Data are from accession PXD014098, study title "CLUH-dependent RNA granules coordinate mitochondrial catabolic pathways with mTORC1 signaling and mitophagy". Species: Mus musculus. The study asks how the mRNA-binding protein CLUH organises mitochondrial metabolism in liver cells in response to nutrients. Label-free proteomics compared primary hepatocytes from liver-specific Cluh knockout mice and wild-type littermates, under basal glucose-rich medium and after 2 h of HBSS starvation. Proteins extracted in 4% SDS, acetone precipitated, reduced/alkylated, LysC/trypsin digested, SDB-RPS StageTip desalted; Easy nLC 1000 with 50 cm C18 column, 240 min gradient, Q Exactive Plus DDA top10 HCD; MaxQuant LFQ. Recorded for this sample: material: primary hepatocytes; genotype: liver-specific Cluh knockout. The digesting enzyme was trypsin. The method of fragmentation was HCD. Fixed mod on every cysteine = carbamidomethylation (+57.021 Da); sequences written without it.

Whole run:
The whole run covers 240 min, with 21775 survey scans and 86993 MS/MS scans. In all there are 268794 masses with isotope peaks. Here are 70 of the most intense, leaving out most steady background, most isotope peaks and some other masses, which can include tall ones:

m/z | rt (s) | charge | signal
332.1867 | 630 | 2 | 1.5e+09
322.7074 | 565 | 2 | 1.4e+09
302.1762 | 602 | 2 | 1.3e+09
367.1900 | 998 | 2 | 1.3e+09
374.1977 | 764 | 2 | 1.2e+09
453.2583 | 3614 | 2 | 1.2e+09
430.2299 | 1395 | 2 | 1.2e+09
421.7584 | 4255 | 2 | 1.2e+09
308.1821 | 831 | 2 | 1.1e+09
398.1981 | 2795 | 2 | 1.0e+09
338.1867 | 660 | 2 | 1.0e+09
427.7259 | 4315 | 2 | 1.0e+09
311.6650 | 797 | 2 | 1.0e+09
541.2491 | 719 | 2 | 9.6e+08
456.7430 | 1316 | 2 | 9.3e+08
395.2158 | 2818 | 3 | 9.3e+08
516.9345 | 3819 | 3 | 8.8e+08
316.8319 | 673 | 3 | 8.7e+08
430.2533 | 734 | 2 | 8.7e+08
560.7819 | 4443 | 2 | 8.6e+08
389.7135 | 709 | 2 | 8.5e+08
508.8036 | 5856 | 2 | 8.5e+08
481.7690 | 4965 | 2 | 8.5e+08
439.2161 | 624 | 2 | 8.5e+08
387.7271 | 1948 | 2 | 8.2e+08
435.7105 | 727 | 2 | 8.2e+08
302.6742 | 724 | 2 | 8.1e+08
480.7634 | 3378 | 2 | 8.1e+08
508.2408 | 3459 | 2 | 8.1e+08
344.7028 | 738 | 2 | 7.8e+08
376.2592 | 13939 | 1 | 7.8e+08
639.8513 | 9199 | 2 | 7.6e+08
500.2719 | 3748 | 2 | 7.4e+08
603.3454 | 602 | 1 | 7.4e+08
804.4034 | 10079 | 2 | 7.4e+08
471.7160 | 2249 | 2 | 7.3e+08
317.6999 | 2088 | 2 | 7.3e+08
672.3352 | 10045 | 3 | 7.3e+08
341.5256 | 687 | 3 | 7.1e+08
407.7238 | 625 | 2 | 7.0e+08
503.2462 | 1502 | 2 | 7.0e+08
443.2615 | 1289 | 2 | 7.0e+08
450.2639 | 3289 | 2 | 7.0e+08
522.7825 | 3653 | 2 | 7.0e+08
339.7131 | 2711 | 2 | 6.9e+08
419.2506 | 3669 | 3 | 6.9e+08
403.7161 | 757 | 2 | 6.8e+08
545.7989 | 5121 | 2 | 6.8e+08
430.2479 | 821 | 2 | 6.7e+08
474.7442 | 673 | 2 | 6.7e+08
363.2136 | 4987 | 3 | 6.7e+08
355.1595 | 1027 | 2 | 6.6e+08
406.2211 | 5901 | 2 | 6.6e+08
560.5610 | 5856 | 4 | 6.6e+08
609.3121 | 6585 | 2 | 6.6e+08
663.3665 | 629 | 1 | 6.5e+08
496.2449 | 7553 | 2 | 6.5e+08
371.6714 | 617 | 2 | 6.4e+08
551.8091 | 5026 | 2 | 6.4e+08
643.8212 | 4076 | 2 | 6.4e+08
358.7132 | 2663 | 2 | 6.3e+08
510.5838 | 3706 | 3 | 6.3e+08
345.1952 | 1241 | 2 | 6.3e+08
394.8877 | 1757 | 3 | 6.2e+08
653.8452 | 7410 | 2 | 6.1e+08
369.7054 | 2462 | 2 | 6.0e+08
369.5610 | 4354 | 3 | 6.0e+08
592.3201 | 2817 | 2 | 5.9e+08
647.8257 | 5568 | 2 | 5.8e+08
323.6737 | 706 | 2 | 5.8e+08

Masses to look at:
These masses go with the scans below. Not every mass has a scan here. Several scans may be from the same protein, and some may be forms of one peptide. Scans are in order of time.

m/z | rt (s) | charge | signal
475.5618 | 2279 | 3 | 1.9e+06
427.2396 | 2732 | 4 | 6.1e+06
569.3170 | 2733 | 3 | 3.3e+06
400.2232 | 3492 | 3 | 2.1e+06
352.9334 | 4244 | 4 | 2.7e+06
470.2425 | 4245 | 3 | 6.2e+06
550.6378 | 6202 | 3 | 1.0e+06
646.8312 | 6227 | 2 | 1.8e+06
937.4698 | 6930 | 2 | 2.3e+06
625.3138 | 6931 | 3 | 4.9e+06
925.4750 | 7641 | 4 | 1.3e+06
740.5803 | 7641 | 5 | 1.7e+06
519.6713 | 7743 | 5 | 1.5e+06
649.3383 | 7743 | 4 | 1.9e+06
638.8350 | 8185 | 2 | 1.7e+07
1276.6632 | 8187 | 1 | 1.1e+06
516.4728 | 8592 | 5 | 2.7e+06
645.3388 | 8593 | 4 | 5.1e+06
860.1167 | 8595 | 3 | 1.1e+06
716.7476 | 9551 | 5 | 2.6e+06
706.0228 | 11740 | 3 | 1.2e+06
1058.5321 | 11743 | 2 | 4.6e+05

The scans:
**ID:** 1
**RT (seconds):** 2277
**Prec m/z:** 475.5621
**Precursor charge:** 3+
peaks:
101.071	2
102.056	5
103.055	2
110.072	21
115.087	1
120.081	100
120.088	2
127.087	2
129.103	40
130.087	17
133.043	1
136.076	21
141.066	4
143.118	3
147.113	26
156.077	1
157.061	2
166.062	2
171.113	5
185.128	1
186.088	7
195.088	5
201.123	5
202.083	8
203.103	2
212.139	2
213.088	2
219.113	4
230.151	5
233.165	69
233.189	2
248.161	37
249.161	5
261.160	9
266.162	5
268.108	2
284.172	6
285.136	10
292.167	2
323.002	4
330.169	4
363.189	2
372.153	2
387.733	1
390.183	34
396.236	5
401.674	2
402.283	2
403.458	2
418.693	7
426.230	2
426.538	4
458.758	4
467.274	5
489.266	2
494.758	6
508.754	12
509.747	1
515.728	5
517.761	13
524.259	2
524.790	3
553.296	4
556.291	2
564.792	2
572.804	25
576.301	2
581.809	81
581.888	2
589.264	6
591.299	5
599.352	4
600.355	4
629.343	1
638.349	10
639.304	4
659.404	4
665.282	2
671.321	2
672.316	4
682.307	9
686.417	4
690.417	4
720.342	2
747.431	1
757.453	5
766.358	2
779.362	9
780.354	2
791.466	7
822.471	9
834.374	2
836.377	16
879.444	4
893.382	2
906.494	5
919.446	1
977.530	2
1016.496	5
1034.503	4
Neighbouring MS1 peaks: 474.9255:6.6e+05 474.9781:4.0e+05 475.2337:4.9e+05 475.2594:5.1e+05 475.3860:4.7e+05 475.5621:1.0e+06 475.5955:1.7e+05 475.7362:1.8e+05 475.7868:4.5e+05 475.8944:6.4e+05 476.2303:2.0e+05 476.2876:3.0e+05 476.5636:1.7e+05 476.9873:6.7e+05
Rank 1: FHKYEEDLDTK
How sure: confident, 99%
From: rRNA methyltransferase 3, mitochondrial (Mrm3, Q5ND52)
What each peak is: 102.056 Imm-E; 110.072 Imm-H; 120.081 Imm-F; 129.103 y1-H2O; 130.087 y1-NH3; 136.076 Imm-Y; 147.113 y1; 230.151 y2-H2O; 248.161 y2; 285.136 b2; 330.169 int LDT; 363.189 y3; 426.538 y10+++; 576.301 b4; 589.264 b9++; 591.299 y5; 639.304 y10++; 720.342 y6; 834.374 b6
Probable second peptide in the scan: FIGGAADTHRLHK/3 at m/z 474.93, with 261.160 b2; 284.172 y2; 690.417 y5; 791.466 y6; 906.494 y7; 977.530 y8

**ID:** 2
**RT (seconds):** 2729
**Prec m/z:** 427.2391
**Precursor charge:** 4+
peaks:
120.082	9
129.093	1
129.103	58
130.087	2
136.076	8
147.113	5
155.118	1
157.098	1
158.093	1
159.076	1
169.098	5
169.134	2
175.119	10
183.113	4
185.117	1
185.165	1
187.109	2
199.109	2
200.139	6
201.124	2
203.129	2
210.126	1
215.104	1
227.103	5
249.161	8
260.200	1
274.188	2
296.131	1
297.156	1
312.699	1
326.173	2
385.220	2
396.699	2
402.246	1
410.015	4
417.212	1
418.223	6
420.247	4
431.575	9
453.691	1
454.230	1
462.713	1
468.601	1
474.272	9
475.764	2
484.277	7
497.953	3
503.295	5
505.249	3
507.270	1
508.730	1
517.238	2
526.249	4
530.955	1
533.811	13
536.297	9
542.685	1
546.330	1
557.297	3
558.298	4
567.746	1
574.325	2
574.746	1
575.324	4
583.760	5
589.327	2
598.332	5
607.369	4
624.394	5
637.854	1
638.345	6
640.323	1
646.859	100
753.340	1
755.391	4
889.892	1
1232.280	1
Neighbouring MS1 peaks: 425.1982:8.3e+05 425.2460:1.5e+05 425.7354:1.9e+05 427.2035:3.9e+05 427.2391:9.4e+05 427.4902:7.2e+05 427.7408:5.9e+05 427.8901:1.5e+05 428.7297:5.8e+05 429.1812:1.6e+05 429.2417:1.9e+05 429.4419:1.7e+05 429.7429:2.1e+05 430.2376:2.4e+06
Rank 1: VDAKPEVQSQPPRVR
How sure: confident, 99%
From: Ras GTPase-activating protein-binding protein 2 (G3bp2, P97379)
What each peak is: 158.093 y1-NH3; 175.119 y1; 187.109 a2; 199.109 b4-NH3++; 200.139 int AK; 215.104 b2; 227.103 int PE; 274.188 y2; 312.699 y5++; 326.173 int PEV; 420.247 y7++; 431.575 y11+++; 454.230 int PEVQ; 474.272 y12+++; 475.764 y8-NH3++; 484.277 y8++; 497.953 y13+++; 533.811 y9++; 536.297 y14+++; 589.327 y10-H2O++; 598.332 y10++; 607.369 y5-NH3; 624.394 y5; 637.854 y11-H2O++; 638.345 y11-NH3++; 646.859 y11++

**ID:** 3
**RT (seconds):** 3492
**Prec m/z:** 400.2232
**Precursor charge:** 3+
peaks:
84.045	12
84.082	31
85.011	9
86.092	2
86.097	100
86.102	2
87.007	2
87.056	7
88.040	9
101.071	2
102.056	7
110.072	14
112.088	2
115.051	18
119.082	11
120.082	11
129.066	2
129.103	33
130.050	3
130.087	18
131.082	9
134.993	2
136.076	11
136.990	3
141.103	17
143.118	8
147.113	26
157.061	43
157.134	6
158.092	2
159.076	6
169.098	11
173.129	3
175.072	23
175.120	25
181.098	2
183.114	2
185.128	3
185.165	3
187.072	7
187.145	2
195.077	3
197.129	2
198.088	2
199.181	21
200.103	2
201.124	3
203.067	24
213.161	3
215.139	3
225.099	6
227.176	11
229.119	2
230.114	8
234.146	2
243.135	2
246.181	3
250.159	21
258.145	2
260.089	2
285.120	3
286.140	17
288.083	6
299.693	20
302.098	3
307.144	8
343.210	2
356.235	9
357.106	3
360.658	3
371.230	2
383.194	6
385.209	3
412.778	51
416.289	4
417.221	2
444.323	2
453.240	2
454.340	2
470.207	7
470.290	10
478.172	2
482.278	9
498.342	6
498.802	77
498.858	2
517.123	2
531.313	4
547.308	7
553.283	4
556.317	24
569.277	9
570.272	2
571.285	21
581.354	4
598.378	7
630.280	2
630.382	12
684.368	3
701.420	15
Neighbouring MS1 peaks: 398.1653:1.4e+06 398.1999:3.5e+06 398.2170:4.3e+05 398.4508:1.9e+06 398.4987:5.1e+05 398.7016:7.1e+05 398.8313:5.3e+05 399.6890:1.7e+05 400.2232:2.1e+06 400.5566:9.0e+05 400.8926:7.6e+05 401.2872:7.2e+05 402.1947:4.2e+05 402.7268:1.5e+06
Rank 1: SDGDLIVPARR
How sure: confident, 99%
From: Methylmalonic aciduria type A homolog, mitochondrial (Mmaa, Q8C7H1)
What each peak is: 86.097 Imm-L/I; 88.040 Imm-D; 112.088 Imm-R-NH3; 141.103 int PA-CO; 158.092 y1-NH3; 169.098 int PA; 175.072 a2; 175.120 y1; 185.165 int IV-CO; 197.129 int VP; 199.181 int LI-CO; 201.124 int DL-CO; 203.067 b2; 213.161 int IV; 227.176 int LI; 229.119 int DL; 250.159 y4++; 260.089 b3; 286.140 int GDL; 288.083 int DGD; 299.693 y5++; 356.235 y6++; 357.106 b4-H2O; 412.778 y7++; 470.290 y8++; 482.278 y4-NH3; 498.802 y9++; 547.308 y10-H2O++; 556.317 y10++; 581.354 y5-NH3; 598.378 y5

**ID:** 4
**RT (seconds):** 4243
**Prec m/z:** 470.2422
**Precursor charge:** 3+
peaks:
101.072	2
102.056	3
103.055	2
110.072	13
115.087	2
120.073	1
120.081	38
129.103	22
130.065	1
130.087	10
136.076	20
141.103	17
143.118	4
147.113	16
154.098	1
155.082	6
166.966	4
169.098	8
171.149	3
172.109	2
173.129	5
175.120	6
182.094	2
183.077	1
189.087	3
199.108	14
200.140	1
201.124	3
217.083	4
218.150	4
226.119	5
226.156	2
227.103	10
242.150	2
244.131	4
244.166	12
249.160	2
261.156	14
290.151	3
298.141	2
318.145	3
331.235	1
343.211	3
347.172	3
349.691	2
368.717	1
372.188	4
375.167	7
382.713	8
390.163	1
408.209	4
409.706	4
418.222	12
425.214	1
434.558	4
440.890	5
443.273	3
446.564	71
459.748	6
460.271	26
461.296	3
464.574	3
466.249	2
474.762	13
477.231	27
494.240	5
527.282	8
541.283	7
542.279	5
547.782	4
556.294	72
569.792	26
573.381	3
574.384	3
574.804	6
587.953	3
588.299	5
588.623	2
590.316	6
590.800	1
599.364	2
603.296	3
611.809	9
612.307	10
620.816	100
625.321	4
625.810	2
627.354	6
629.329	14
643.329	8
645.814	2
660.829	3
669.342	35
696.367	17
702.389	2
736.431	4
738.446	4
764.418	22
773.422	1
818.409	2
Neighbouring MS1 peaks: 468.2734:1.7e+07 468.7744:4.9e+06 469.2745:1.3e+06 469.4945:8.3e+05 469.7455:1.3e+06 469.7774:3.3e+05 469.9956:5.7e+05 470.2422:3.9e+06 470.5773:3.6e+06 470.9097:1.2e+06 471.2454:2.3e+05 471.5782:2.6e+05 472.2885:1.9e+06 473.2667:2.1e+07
Rank 1: APEYLHRFYGR
How sure: confident, 99%
From: Ras GTPase-activating protein-binding protein 2 (G3bp2, P97379)
What each peak is: 102.056 Imm-E; 110.072 Imm-H; 120.081 Imm-F; 136.076 Imm-Y; 141.103 a2; 169.098 b2; 175.120 y1; 199.108 int PE-CO; 227.103 int PE; 298.141 b3; 347.172 b6-H2O++; 349.691 y5++; 409.706 y6-NH3++; 418.222 y6++; 446.564 y10+++; 466.249 y7-NH3++; 474.762 y7++; 542.279 y4; 547.782 y8-NH3++; 556.294 y8++; 611.809 y9-H2O++; 612.307 y9-NH3++; 620.816 y9++; 660.829 y10-NH3++; 669.342 y10++; 818.409 y6-NH3

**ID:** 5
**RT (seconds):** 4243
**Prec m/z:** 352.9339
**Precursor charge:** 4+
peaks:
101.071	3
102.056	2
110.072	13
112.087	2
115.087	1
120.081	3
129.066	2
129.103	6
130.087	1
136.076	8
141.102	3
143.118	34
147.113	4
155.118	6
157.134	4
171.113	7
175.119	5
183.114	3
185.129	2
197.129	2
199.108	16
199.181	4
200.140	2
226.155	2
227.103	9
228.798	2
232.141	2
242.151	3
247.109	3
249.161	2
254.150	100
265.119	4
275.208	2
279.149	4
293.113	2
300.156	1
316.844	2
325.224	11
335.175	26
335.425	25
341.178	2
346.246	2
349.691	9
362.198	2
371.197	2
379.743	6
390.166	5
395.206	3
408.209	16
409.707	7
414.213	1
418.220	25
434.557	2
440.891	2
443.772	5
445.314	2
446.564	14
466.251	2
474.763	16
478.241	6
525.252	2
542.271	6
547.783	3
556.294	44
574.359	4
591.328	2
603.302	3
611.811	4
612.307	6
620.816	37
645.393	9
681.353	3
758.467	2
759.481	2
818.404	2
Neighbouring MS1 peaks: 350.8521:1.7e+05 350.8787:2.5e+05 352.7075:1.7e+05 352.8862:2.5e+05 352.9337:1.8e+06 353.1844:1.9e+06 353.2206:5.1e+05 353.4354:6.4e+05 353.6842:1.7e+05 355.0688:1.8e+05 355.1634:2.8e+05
Same neutral mass as scan 4, in a different charge state and at about the same time. Recurring here: that scan's y1, y4, y5++, y6++, y7++, y8++, y9++ and y10+++.
Rank 1: APEYLHRFYGR
How sure: confident, 99%
From: Ras GTPase-activating protein-binding protein 2 (G3bp2, P97379)
What each peak is: 102.056 Imm-E; 110.072 Imm-H; 112.087 Imm-R-NH3; 120.081 Imm-F; 136.076 Imm-Y; 141.102 a2; 175.119 y1; 232.141 y2; 279.149 y6+++; 316.844 y7+++; 335.175 y10++++; 335.425 y10++++ isotope; 341.178 y5-NH3++; 349.691 y5++; 371.197 y8+++; 390.166 int PEY; 395.206 y3; 409.707 y6-NH3++; 414.213 y9+++; 418.220 y6++; 446.564 y10+++; 466.251 y7-NH3++; 474.763 y7++; 542.271 y4; 547.783 y8-NH3++; 556.294 y8++; 611.811 y9-H2O++; 612.307 y9-NH3++; 620.816 y9++; 681.353 y5-NH3; 818.404 y6-NH3

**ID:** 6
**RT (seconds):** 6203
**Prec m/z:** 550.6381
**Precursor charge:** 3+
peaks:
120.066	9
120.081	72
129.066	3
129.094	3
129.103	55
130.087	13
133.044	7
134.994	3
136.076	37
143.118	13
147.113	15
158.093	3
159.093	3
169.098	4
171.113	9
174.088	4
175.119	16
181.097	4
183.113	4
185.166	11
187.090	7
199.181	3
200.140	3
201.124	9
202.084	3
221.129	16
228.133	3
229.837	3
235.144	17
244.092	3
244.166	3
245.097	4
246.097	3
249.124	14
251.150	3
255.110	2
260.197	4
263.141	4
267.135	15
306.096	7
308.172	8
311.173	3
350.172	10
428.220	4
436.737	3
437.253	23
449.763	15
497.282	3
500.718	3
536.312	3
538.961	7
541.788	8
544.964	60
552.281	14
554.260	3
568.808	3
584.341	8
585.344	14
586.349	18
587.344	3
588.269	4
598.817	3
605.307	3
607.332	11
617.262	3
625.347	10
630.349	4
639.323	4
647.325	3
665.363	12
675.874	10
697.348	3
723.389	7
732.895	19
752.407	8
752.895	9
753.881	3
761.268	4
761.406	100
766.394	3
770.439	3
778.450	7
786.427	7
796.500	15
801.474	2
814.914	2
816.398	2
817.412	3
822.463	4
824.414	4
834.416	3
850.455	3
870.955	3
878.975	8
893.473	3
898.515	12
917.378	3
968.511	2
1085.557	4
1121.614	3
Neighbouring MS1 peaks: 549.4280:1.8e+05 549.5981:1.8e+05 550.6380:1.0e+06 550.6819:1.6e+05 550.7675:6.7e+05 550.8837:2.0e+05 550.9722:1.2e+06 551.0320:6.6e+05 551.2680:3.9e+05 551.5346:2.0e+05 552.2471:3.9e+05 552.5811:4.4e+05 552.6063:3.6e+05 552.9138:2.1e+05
Rank 1: KGNTLSRDLIDYVR
How sure: confident, 99%
From: Nucleolar protein 16 (Nop16, Q9CPT5)
What each peak is: 136.076 Imm-Y; 158.093 y1-NH3; 169.098 b2-NH3; 175.119 y1; 428.220 b8-NH3++; 436.737 b8++; 437.253 y3; 544.964 p-NH3+++; 552.281 y4; 568.808 y9++; 598.817 b11-NH3++; 607.332 b11++; 625.347 y10++; 665.363 y5; 675.874 y11++; 732.895 y12++; 752.407 y13-H2O++; 752.895 y13-NH3++; 761.406 y13++; 778.450 y6; 893.473 y7; 968.511 b9-NH3

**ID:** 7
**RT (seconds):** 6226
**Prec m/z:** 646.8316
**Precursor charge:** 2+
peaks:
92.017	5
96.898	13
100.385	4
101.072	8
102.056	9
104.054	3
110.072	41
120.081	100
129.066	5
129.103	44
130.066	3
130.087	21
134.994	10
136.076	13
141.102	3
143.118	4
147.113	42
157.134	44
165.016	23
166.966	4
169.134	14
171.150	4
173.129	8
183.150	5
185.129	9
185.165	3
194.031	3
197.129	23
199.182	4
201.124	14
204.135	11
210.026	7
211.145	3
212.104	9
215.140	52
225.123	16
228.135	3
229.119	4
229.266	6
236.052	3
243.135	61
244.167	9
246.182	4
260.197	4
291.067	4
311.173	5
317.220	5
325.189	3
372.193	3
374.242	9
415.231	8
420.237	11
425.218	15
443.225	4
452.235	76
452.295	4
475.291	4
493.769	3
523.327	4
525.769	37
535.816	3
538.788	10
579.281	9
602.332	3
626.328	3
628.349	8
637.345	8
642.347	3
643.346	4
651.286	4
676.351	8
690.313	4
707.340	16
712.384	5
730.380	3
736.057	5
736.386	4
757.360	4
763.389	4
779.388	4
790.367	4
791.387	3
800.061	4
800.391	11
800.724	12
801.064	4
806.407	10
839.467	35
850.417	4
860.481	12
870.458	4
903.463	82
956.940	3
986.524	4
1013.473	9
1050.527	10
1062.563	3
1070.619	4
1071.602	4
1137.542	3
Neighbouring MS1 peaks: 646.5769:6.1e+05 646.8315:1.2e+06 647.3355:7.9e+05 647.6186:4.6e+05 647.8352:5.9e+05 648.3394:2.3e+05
Rank 1: ELFPVQM[+15.9949]EGVK
How sure: confident, 99%
From: Mitochondrial import receptor subunit TOM40 homolog (Tomm40, Q9QYA2)
What each peak is: 101.072 Imm-Q; 102.056 a1; 104.054 Imm-M; 120.081 Imm-F; 129.103 y1-H2O; 130.087 y1-NH3; 147.113 y1; 169.134 int PV-CO; 197.129 int PV; 215.140 a2; 225.123 b2-H2O; 228.135 int VQ; 243.135 b2; 246.182 y2; 325.189 int PVQ; 372.193 b3-H2O; 420.237 y8-CH4SO++; 452.235 y8++; 493.769 y9-CH4SO++; 525.769 y9++; 579.281 y5; 643.346 y6-CH4SO; 690.313 y6-NH3; 707.340 y6; 806.407 y7; 839.467 y8-CH4SO; 903.463 y8; 1050.527 y9

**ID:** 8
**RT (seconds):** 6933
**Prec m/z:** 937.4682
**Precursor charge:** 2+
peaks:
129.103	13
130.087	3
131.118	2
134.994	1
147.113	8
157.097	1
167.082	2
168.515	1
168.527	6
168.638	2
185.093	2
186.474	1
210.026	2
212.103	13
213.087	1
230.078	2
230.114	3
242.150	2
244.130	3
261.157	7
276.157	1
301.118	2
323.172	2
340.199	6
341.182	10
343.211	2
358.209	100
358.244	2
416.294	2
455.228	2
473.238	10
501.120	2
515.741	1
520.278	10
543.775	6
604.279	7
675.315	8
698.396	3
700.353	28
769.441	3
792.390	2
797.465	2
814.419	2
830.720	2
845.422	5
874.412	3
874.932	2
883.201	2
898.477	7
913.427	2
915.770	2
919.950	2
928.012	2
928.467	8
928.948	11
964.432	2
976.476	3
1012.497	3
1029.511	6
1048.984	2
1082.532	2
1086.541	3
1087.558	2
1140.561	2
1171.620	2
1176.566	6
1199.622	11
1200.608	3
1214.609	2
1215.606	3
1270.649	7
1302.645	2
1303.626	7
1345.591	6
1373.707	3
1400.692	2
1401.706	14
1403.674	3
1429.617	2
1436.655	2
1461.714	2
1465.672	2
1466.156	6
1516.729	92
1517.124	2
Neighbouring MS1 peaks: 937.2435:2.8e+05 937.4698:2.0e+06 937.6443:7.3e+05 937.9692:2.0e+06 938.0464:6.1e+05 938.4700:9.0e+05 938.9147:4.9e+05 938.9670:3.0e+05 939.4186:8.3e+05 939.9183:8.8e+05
Rank 1: SVRQNLAEMGLAMDPNK
How sure: confident, 99%
From: Nucleolar protein 16 (Nop16, Q9CPT5)
What each peak is: 129.103 y1-H2O; 130.087 y1-NH3; 147.113 y1; 185.093 int DP-CO; 212.103 int PN; 213.087 int DP; 242.150 int GLA; 244.130 y2-NH3; 261.157 y2; 340.199 y3-H2O; 341.182 y3-NH3; 343.211 b3; 358.209 y3; 455.228 y4-H2O; 473.238 y4; 543.775 b10++; 604.279 y5; 675.315 y6; 698.396 b6; 769.441 b7; 845.422 y8; 898.477 b8; 928.467 p-H2O++; 928.948 p-NH3++; 1012.497 b9-NH3; 1029.511 b9; 1086.541 b10; 1199.622 b11; 1270.649 b12; 1373.707 a13; 1401.706 b13; 1403.674 y13; 1516.729 b14

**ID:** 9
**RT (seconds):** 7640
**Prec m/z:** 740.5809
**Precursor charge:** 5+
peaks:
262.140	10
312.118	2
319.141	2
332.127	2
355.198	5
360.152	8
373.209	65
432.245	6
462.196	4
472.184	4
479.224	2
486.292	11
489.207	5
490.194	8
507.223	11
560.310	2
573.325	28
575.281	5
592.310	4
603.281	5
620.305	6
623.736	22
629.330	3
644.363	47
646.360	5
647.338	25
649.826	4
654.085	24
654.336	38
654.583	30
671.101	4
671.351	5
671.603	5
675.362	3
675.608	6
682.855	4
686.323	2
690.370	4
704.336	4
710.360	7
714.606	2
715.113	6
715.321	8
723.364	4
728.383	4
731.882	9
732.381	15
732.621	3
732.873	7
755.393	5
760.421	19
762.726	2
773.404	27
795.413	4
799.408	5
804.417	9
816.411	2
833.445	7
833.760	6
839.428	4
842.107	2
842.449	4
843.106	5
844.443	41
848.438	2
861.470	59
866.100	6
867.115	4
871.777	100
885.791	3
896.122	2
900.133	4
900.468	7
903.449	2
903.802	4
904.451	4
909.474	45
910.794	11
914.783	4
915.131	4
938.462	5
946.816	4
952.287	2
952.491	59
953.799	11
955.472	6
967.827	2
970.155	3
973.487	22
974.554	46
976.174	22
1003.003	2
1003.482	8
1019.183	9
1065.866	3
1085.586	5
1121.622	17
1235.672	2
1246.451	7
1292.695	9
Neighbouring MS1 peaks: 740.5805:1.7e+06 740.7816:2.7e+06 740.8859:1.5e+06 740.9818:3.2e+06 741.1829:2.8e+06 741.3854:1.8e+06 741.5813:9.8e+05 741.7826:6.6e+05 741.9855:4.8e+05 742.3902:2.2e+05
Rank 1: AMEVDTEERPRDLVRKPYVVNDLEAEASLPEK
How sure: probable, 90%
From: Nucleolar protein 16 (Nop16, Q9CPT5)
What each peak is: 332.127 b3; 355.198 y3-H2O; 373.209 y3; 486.292 y4; 573.325 y5; 644.363 y6; 715.321 b12++; 755.393 y7-H2O; 773.404 y7; 795.413 b20+++; 833.445 b21+++; 844.443 y8; 871.777 b22+++; 909.474 b23+++; 952.491 b24+++; 955.472 y9-H2O; 973.487 y9; 976.174 b25+++; 1003.003 b17-H2O++; 1019.183 b26+++
Probable second peptide in the scan: STGNFLTLSQAVDK/2 at m/z 740.89, with 262.140 y2; 360.152 b4; 432.245 y4; 507.223 b5; 620.305 b6; 647.338 y6; 760.421 y7; 861.470 y8; 974.554 y9; 1121.622 y10; 1235.672 y11; 1292.695 y12

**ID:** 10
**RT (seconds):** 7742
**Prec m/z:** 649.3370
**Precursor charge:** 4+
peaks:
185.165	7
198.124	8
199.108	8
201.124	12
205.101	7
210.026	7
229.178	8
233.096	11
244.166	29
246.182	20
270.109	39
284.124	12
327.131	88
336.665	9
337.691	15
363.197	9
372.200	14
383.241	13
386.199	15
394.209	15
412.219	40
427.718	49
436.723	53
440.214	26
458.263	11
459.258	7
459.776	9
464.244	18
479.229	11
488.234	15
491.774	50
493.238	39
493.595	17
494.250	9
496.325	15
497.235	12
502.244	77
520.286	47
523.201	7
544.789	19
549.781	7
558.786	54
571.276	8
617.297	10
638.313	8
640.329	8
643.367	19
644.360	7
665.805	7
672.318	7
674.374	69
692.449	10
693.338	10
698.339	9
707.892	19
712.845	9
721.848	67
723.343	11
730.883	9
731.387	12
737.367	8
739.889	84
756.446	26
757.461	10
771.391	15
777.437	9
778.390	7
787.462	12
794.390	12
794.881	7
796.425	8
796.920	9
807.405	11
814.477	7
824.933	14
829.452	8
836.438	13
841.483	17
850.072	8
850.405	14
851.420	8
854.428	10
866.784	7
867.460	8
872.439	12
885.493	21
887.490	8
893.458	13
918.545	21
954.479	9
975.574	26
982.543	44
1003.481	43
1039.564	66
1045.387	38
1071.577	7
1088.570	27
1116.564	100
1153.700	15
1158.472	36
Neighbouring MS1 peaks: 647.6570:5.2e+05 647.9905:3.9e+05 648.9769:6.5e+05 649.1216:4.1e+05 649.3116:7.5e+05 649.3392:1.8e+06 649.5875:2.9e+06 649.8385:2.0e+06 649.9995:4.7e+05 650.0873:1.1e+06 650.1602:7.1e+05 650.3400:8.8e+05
Rank 1: YGGRHTVTMIPGDGIGPELM[+15.9949]LHVK
How sure: confident, 99%
From: Isocitrate dehydrogenase [NAD] subunit gamma 1, mitochondrial (Idh3g, P70404)
What each peak is: 201.124 int TV; 205.101 int TM-CO; 233.096 int TM; 246.182 y2; 270.109 int PGD; 284.124 int GPE; 327.131 int PGDG; 336.665 b6++; 383.241 y3; 386.199 b7++; 427.718 b8-H2O++; 436.723 b8++; 440.214 int PGDGI; 459.776 y8-CH4SO++; 491.774 y8++; 493.238 b9-H2O++; 493.595 y14+++; 496.325 y4; 497.235 int PGDGIG; 502.244 b9++; 520.286 y9++; 549.781 b10-H2O++; 558.786 b10++; 571.276 b5; 643.367 y5; 672.318 b6; 692.449 y6-CH4SO; 693.338 b13++; 707.892 y14-CH4SO++; 712.845 b14-H2O++; 721.848 b14++; 730.883 y14-H2O++; 731.387 y14-H2O++ isotope; 737.367 int PELM[+15.9949]LH; 739.889 y14++; 756.446 y6; 771.391 b7; 778.390 b15++; 796.425 y15++; 796.920 y15++ isotope; 854.428 b8-H2O; 872.439 b8; 885.493 y7; 918.545 y8-CH4SO; 982.543 y8; 1003.481 b9; 1039.564 y9; 1088.570 a10; 1116.564 b10

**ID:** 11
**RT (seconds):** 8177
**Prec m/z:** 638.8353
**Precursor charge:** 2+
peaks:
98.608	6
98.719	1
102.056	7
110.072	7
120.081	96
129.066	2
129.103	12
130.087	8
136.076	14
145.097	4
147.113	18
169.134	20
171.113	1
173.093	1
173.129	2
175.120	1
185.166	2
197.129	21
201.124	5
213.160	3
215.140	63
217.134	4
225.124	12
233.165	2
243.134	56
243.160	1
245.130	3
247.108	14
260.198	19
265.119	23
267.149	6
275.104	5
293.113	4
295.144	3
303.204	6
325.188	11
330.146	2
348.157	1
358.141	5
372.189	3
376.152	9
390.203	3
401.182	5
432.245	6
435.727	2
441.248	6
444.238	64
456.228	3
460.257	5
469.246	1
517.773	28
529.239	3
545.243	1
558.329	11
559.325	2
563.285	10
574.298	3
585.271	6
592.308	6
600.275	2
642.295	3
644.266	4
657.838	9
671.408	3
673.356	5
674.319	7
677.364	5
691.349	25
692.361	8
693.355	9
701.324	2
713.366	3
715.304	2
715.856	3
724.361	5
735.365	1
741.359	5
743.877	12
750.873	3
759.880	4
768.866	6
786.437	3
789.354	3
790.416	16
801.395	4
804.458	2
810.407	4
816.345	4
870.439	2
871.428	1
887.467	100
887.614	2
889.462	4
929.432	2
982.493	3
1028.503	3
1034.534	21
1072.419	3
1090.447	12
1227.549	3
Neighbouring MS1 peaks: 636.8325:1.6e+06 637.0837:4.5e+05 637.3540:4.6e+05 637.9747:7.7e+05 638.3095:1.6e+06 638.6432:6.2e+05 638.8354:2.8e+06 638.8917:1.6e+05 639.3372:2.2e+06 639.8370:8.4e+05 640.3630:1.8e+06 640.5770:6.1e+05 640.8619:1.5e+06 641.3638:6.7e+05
Compared with scan 7, the neutral mass is about 15.99 Da lighter. The peaks in common include scan 7's b2 and y1. Moved by the same mass, divided by the ion's charge: that scan's y5 to 563.285, y6 to 691.349, y7 to 790.416, y8 to 887.467, y8++ to 444.238.
Rank 1: ELFPVQMEGVK
How sure: confident, 99%
From: Mitochondrial import receptor subunit TOM40 homolog (Tomm40, Q9QYA2)
What each peak is: 102.056 a1; 120.081 Imm-F; 129.103 y1-H2O; 130.087 y1-NH3; 147.113 y1; 169.134 int PV-CO; 197.129 int PV; 215.140 a2; 217.134 int FP-CO; 225.124 b2-H2O; 243.134 b2; 245.130 int FP; 303.204 y3; 325.188 int PVQ; 372.189 b3-H2O; 390.203 b3; 432.245 y4; 435.727 y8-NH3++; 444.238 y8++; 456.228 int PVQM; 469.246 b4-H2O; 517.773 y9++; 563.285 y5; 585.271 int PVQME; 642.295 int PVQMEG; 674.319 y6-NH3; 691.349 y6; 790.416 y7; 870.439 y8-NH3; 887.467 y8; 1034.534 y9

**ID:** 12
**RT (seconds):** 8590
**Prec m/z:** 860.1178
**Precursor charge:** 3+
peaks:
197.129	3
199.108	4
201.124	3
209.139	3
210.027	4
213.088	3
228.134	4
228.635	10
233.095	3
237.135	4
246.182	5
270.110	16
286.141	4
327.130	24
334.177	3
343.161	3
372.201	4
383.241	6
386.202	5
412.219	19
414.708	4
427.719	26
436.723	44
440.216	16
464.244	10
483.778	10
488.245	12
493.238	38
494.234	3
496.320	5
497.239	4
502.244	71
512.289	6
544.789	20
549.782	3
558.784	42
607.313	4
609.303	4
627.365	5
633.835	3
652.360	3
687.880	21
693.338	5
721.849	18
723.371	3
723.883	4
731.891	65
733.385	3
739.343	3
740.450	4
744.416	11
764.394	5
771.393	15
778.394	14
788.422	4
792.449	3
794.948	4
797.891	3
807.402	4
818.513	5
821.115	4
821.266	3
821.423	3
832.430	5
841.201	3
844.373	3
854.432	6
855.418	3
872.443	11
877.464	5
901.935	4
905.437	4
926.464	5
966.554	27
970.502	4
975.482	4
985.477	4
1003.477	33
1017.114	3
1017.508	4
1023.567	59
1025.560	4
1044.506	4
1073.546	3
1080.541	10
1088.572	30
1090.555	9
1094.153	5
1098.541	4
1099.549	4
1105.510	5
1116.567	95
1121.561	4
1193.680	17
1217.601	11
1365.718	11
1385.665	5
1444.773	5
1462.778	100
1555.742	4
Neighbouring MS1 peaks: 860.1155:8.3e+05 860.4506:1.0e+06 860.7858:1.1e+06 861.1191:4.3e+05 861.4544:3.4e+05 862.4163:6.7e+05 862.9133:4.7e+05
Compared with scan 10, this peptide measures about 15.99 Da lighter. Recurring here: that scan's b10, b10++, b13++, b14++, b15++, y2, y3 and y4. Moved by the same mass, divided by the ion's charge: that scan's y5 to 627.365, y6 to 740.450, y8 to 966.554, y8++ to 483.778, y9 to 1023.567.
Rank 1: YGGRHTVTMIPGDGIGPELMLHVK
How sure: confident, 99%
From: Isocitrate dehydrogenase [NAD] subunit gamma 1, mitochondrial (Idh3g, P70404)
What each peak is: 201.124 int TV; 209.139 int HV-CO; 228.134 int GIG; 233.095 int TM; 237.135 int HV; 246.182 y2; 270.110 int PGD; 286.141 b5++; 327.130 int PGDG; 343.161 int GDGI; 383.241 y3; 386.202 b7++; 427.719 b8-H2O++; 436.723 b8++; 440.216 int PGDGI; 483.778 y8++; 493.238 b9-H2O++; 496.320 y4; 497.239 int PGDGIG; 502.244 b9++; 512.289 y9++; 549.782 b10-H2O++; 558.784 b10++; 607.313 b11++; 627.365 y5; 693.338 b13++; 721.849 b14++; 723.371 y14-NH3++; 731.891 y14++; 740.450 y6; 771.393 b7; 778.394 b15++; 788.422 y15++; 797.891 b16-H2O++; 854.432 p-NH3+++; 855.418 b17++; 872.443 b8; 966.554 y8; 975.482 a9; 985.477 b9-H2O; 1003.477 b9; 1023.567 y9; 1088.572 a10; 1098.541 b21++; 1099.549 b10-NH3; 1116.567 b10; 1193.680 y11; 1365.718 y13; 1385.665 b13; 1444.773 y14-H2O; 1462.778 y14

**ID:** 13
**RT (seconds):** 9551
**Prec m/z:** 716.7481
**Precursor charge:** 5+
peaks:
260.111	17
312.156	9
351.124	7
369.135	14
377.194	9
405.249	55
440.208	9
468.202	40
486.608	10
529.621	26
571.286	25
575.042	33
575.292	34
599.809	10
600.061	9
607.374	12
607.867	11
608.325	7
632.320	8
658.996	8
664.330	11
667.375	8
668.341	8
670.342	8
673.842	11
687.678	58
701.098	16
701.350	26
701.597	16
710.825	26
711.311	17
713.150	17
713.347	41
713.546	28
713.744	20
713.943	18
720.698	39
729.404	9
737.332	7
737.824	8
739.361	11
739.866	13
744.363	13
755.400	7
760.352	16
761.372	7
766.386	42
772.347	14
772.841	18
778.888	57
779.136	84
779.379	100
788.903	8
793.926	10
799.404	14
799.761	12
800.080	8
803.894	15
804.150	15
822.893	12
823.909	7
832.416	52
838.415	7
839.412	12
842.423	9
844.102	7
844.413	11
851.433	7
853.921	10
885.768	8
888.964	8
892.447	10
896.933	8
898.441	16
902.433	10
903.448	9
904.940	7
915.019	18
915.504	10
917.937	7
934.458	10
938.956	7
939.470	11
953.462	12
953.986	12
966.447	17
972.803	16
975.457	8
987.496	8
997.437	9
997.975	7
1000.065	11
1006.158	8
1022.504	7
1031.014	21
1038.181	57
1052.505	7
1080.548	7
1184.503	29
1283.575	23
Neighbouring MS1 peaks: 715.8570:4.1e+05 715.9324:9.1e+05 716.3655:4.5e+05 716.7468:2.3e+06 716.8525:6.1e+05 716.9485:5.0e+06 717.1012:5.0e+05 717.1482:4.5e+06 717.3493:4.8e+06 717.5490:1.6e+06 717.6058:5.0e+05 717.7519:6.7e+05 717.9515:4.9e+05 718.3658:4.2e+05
Rank 1: HACVPVDFEEVHVSSNADEEDIRNAIMAIRR
How sure: probable, 90%
From: Isocitrate dehydrogenase [NAD] subunit gamma 1, mitochondrial (Idh3g, P70404)
What each peak is: 312.156 int PVD; 351.124 b3-H2O; 369.135 b3; 405.249 y10+++; 440.208 a4; 468.202 b4; 486.608 y12+++; 529.621 y13+++; 607.374 y10++; 664.330 b6; 687.678 y18+++; 710.825 b12++; 713.150 p-H2O^5; 713.347 p-NH3^5; 713.546 p-NH3^5 isotope; 713.744 p-NH3^5 2nd isotope; 713.943 p-NH3^5 3rd isotope; 720.698 y19+++; 729.404 y12++; 760.352 b13++; 766.386 y20+++; 793.926 y13++; 799.404 y21+++; 842.423 y22+++; 851.433 y14++; 934.458 y24+++; 972.803 y25+++; 987.496 y17++; 997.437 b18++; 1022.504 y18-NH3++; 1031.014 y18++; 1038.181 y27+++; 1080.548 y19++; 1184.503 b10; 1283.575 b11

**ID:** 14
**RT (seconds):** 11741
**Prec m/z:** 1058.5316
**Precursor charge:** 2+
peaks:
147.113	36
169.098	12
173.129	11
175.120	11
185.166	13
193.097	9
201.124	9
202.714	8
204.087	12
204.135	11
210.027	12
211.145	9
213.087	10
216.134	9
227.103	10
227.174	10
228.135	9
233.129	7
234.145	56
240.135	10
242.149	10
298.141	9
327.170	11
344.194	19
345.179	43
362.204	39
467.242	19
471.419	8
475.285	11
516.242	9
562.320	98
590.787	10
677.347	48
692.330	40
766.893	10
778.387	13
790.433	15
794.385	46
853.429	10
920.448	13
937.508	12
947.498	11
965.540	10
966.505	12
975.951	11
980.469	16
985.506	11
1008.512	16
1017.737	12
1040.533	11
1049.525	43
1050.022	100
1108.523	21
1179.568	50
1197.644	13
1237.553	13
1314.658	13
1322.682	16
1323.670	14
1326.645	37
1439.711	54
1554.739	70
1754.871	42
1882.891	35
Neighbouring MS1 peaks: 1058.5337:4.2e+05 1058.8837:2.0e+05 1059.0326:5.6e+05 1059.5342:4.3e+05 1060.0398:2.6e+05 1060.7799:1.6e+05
Rank 1: RFYPTEWQAFIDSLQSK
How sure: confident, 99%
From: Nucleolar protein 16 (Nop16, Q9CPT5)
What each peak is: 147.113 y1; 173.129 int SL-CO; 201.124 int SL; 216.134 y2-H2O; 234.145 y2; 242.149 int LQ; 344.194 y3-H2O; 345.179 y3-NH3; 362.204 y3; 467.242 b3; 475.285 y4; 562.320 y5; 677.347 y6; 790.433 y7; 794.385 b6; 937.508 y8; 980.469 b7; 1049.525 p-H2O++; 1050.022 p-NH3++; 1108.523 b8; 1179.568 b9; 1322.682 y11; 1326.645 b10; 1439.711 b11; 1554.739 b12; 1754.871 b14

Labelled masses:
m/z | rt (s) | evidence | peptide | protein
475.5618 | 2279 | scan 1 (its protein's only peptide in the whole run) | FHKYEEDLDTK | Mrm3 (rests on one peptide)
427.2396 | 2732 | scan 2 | VDAKPEVQSQPPRVR | G3bp2
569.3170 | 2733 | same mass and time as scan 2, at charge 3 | VDAKPEVQSQPPRVR | G3bp2
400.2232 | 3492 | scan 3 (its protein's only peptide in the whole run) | SDGDLIVPARR | Mmaa (rests on one peptide)
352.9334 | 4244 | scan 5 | APEYLHRFYGR | G3bp2
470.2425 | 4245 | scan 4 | APEYLHRFYGR | G3bp2
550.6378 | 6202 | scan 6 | KGNTLSRDLIDYVR | Nop16
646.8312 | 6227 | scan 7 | ELFPVQM[+15.9949]EGVK | Tomm40
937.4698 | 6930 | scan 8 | SVRQNLAEMGLAMDPNK | Nop16
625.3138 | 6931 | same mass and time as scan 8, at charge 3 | SVRQNLAEMGLAMDPNK | Nop16
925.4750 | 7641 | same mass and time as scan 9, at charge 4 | AMEVDTEERPRDLVRKPYVVNDLEAEASLPEK | Nop16
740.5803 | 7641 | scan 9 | AMEVDTEERPRDLVRKPYVVNDLEAEASLPEK | Nop16
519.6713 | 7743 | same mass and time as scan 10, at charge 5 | YGGRHTVTMIPGDGIGPELM[+15.9949]LHVK | Idh3g
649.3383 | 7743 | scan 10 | YGGRHTVTMIPGDGIGPELM[+15.9949]LHVK | Idh3g
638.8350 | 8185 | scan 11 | ELFPVQMEGVK | Tomm40
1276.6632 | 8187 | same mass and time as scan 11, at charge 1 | ELFPVQMEGVK | Tomm40
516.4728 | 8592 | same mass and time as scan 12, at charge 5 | YGGRHTVTMIPGDGIGPELMLHVK | Idh3g
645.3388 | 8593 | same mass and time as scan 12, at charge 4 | YGGRHTVTMIPGDGIGPELMLHVK | Idh3g
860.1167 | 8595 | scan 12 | YGGRHTVTMIPGDGIGPELMLHVK | Idh3g
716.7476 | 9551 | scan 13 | HACVPVDFEEVHVSSNADEEDIRNAIMAIRR | Idh3g
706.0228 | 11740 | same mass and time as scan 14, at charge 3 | RFYPTEWQAFIDSLQSK | Nop16
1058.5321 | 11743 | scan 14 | RFYPTEWQAFIDSLQSK | Nop16

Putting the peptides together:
- Scans 2, 4 and 5: 2 peptides of Ras GTPase-activating protein-binding protein 2 (G3bp2, P97379). These scans cover residues 26-36 and 278-292 of its 482 residues.
- Scans 6, 8, 9 and 14: 4 peptides of Nucleolar protein 16 (Nop16, Q9CPT5). These scans cover residues 48-64, 75-120 and 157-173 of its 178 residues.
- Scans 10, 12 and 13: 2 peptides of Isocitrate dehydrogenase [NAD] subunit gamma 1, mitochondrial (Idh3g, P70404). These scans cover residues 51-74 and 79-109 of its 393 residues.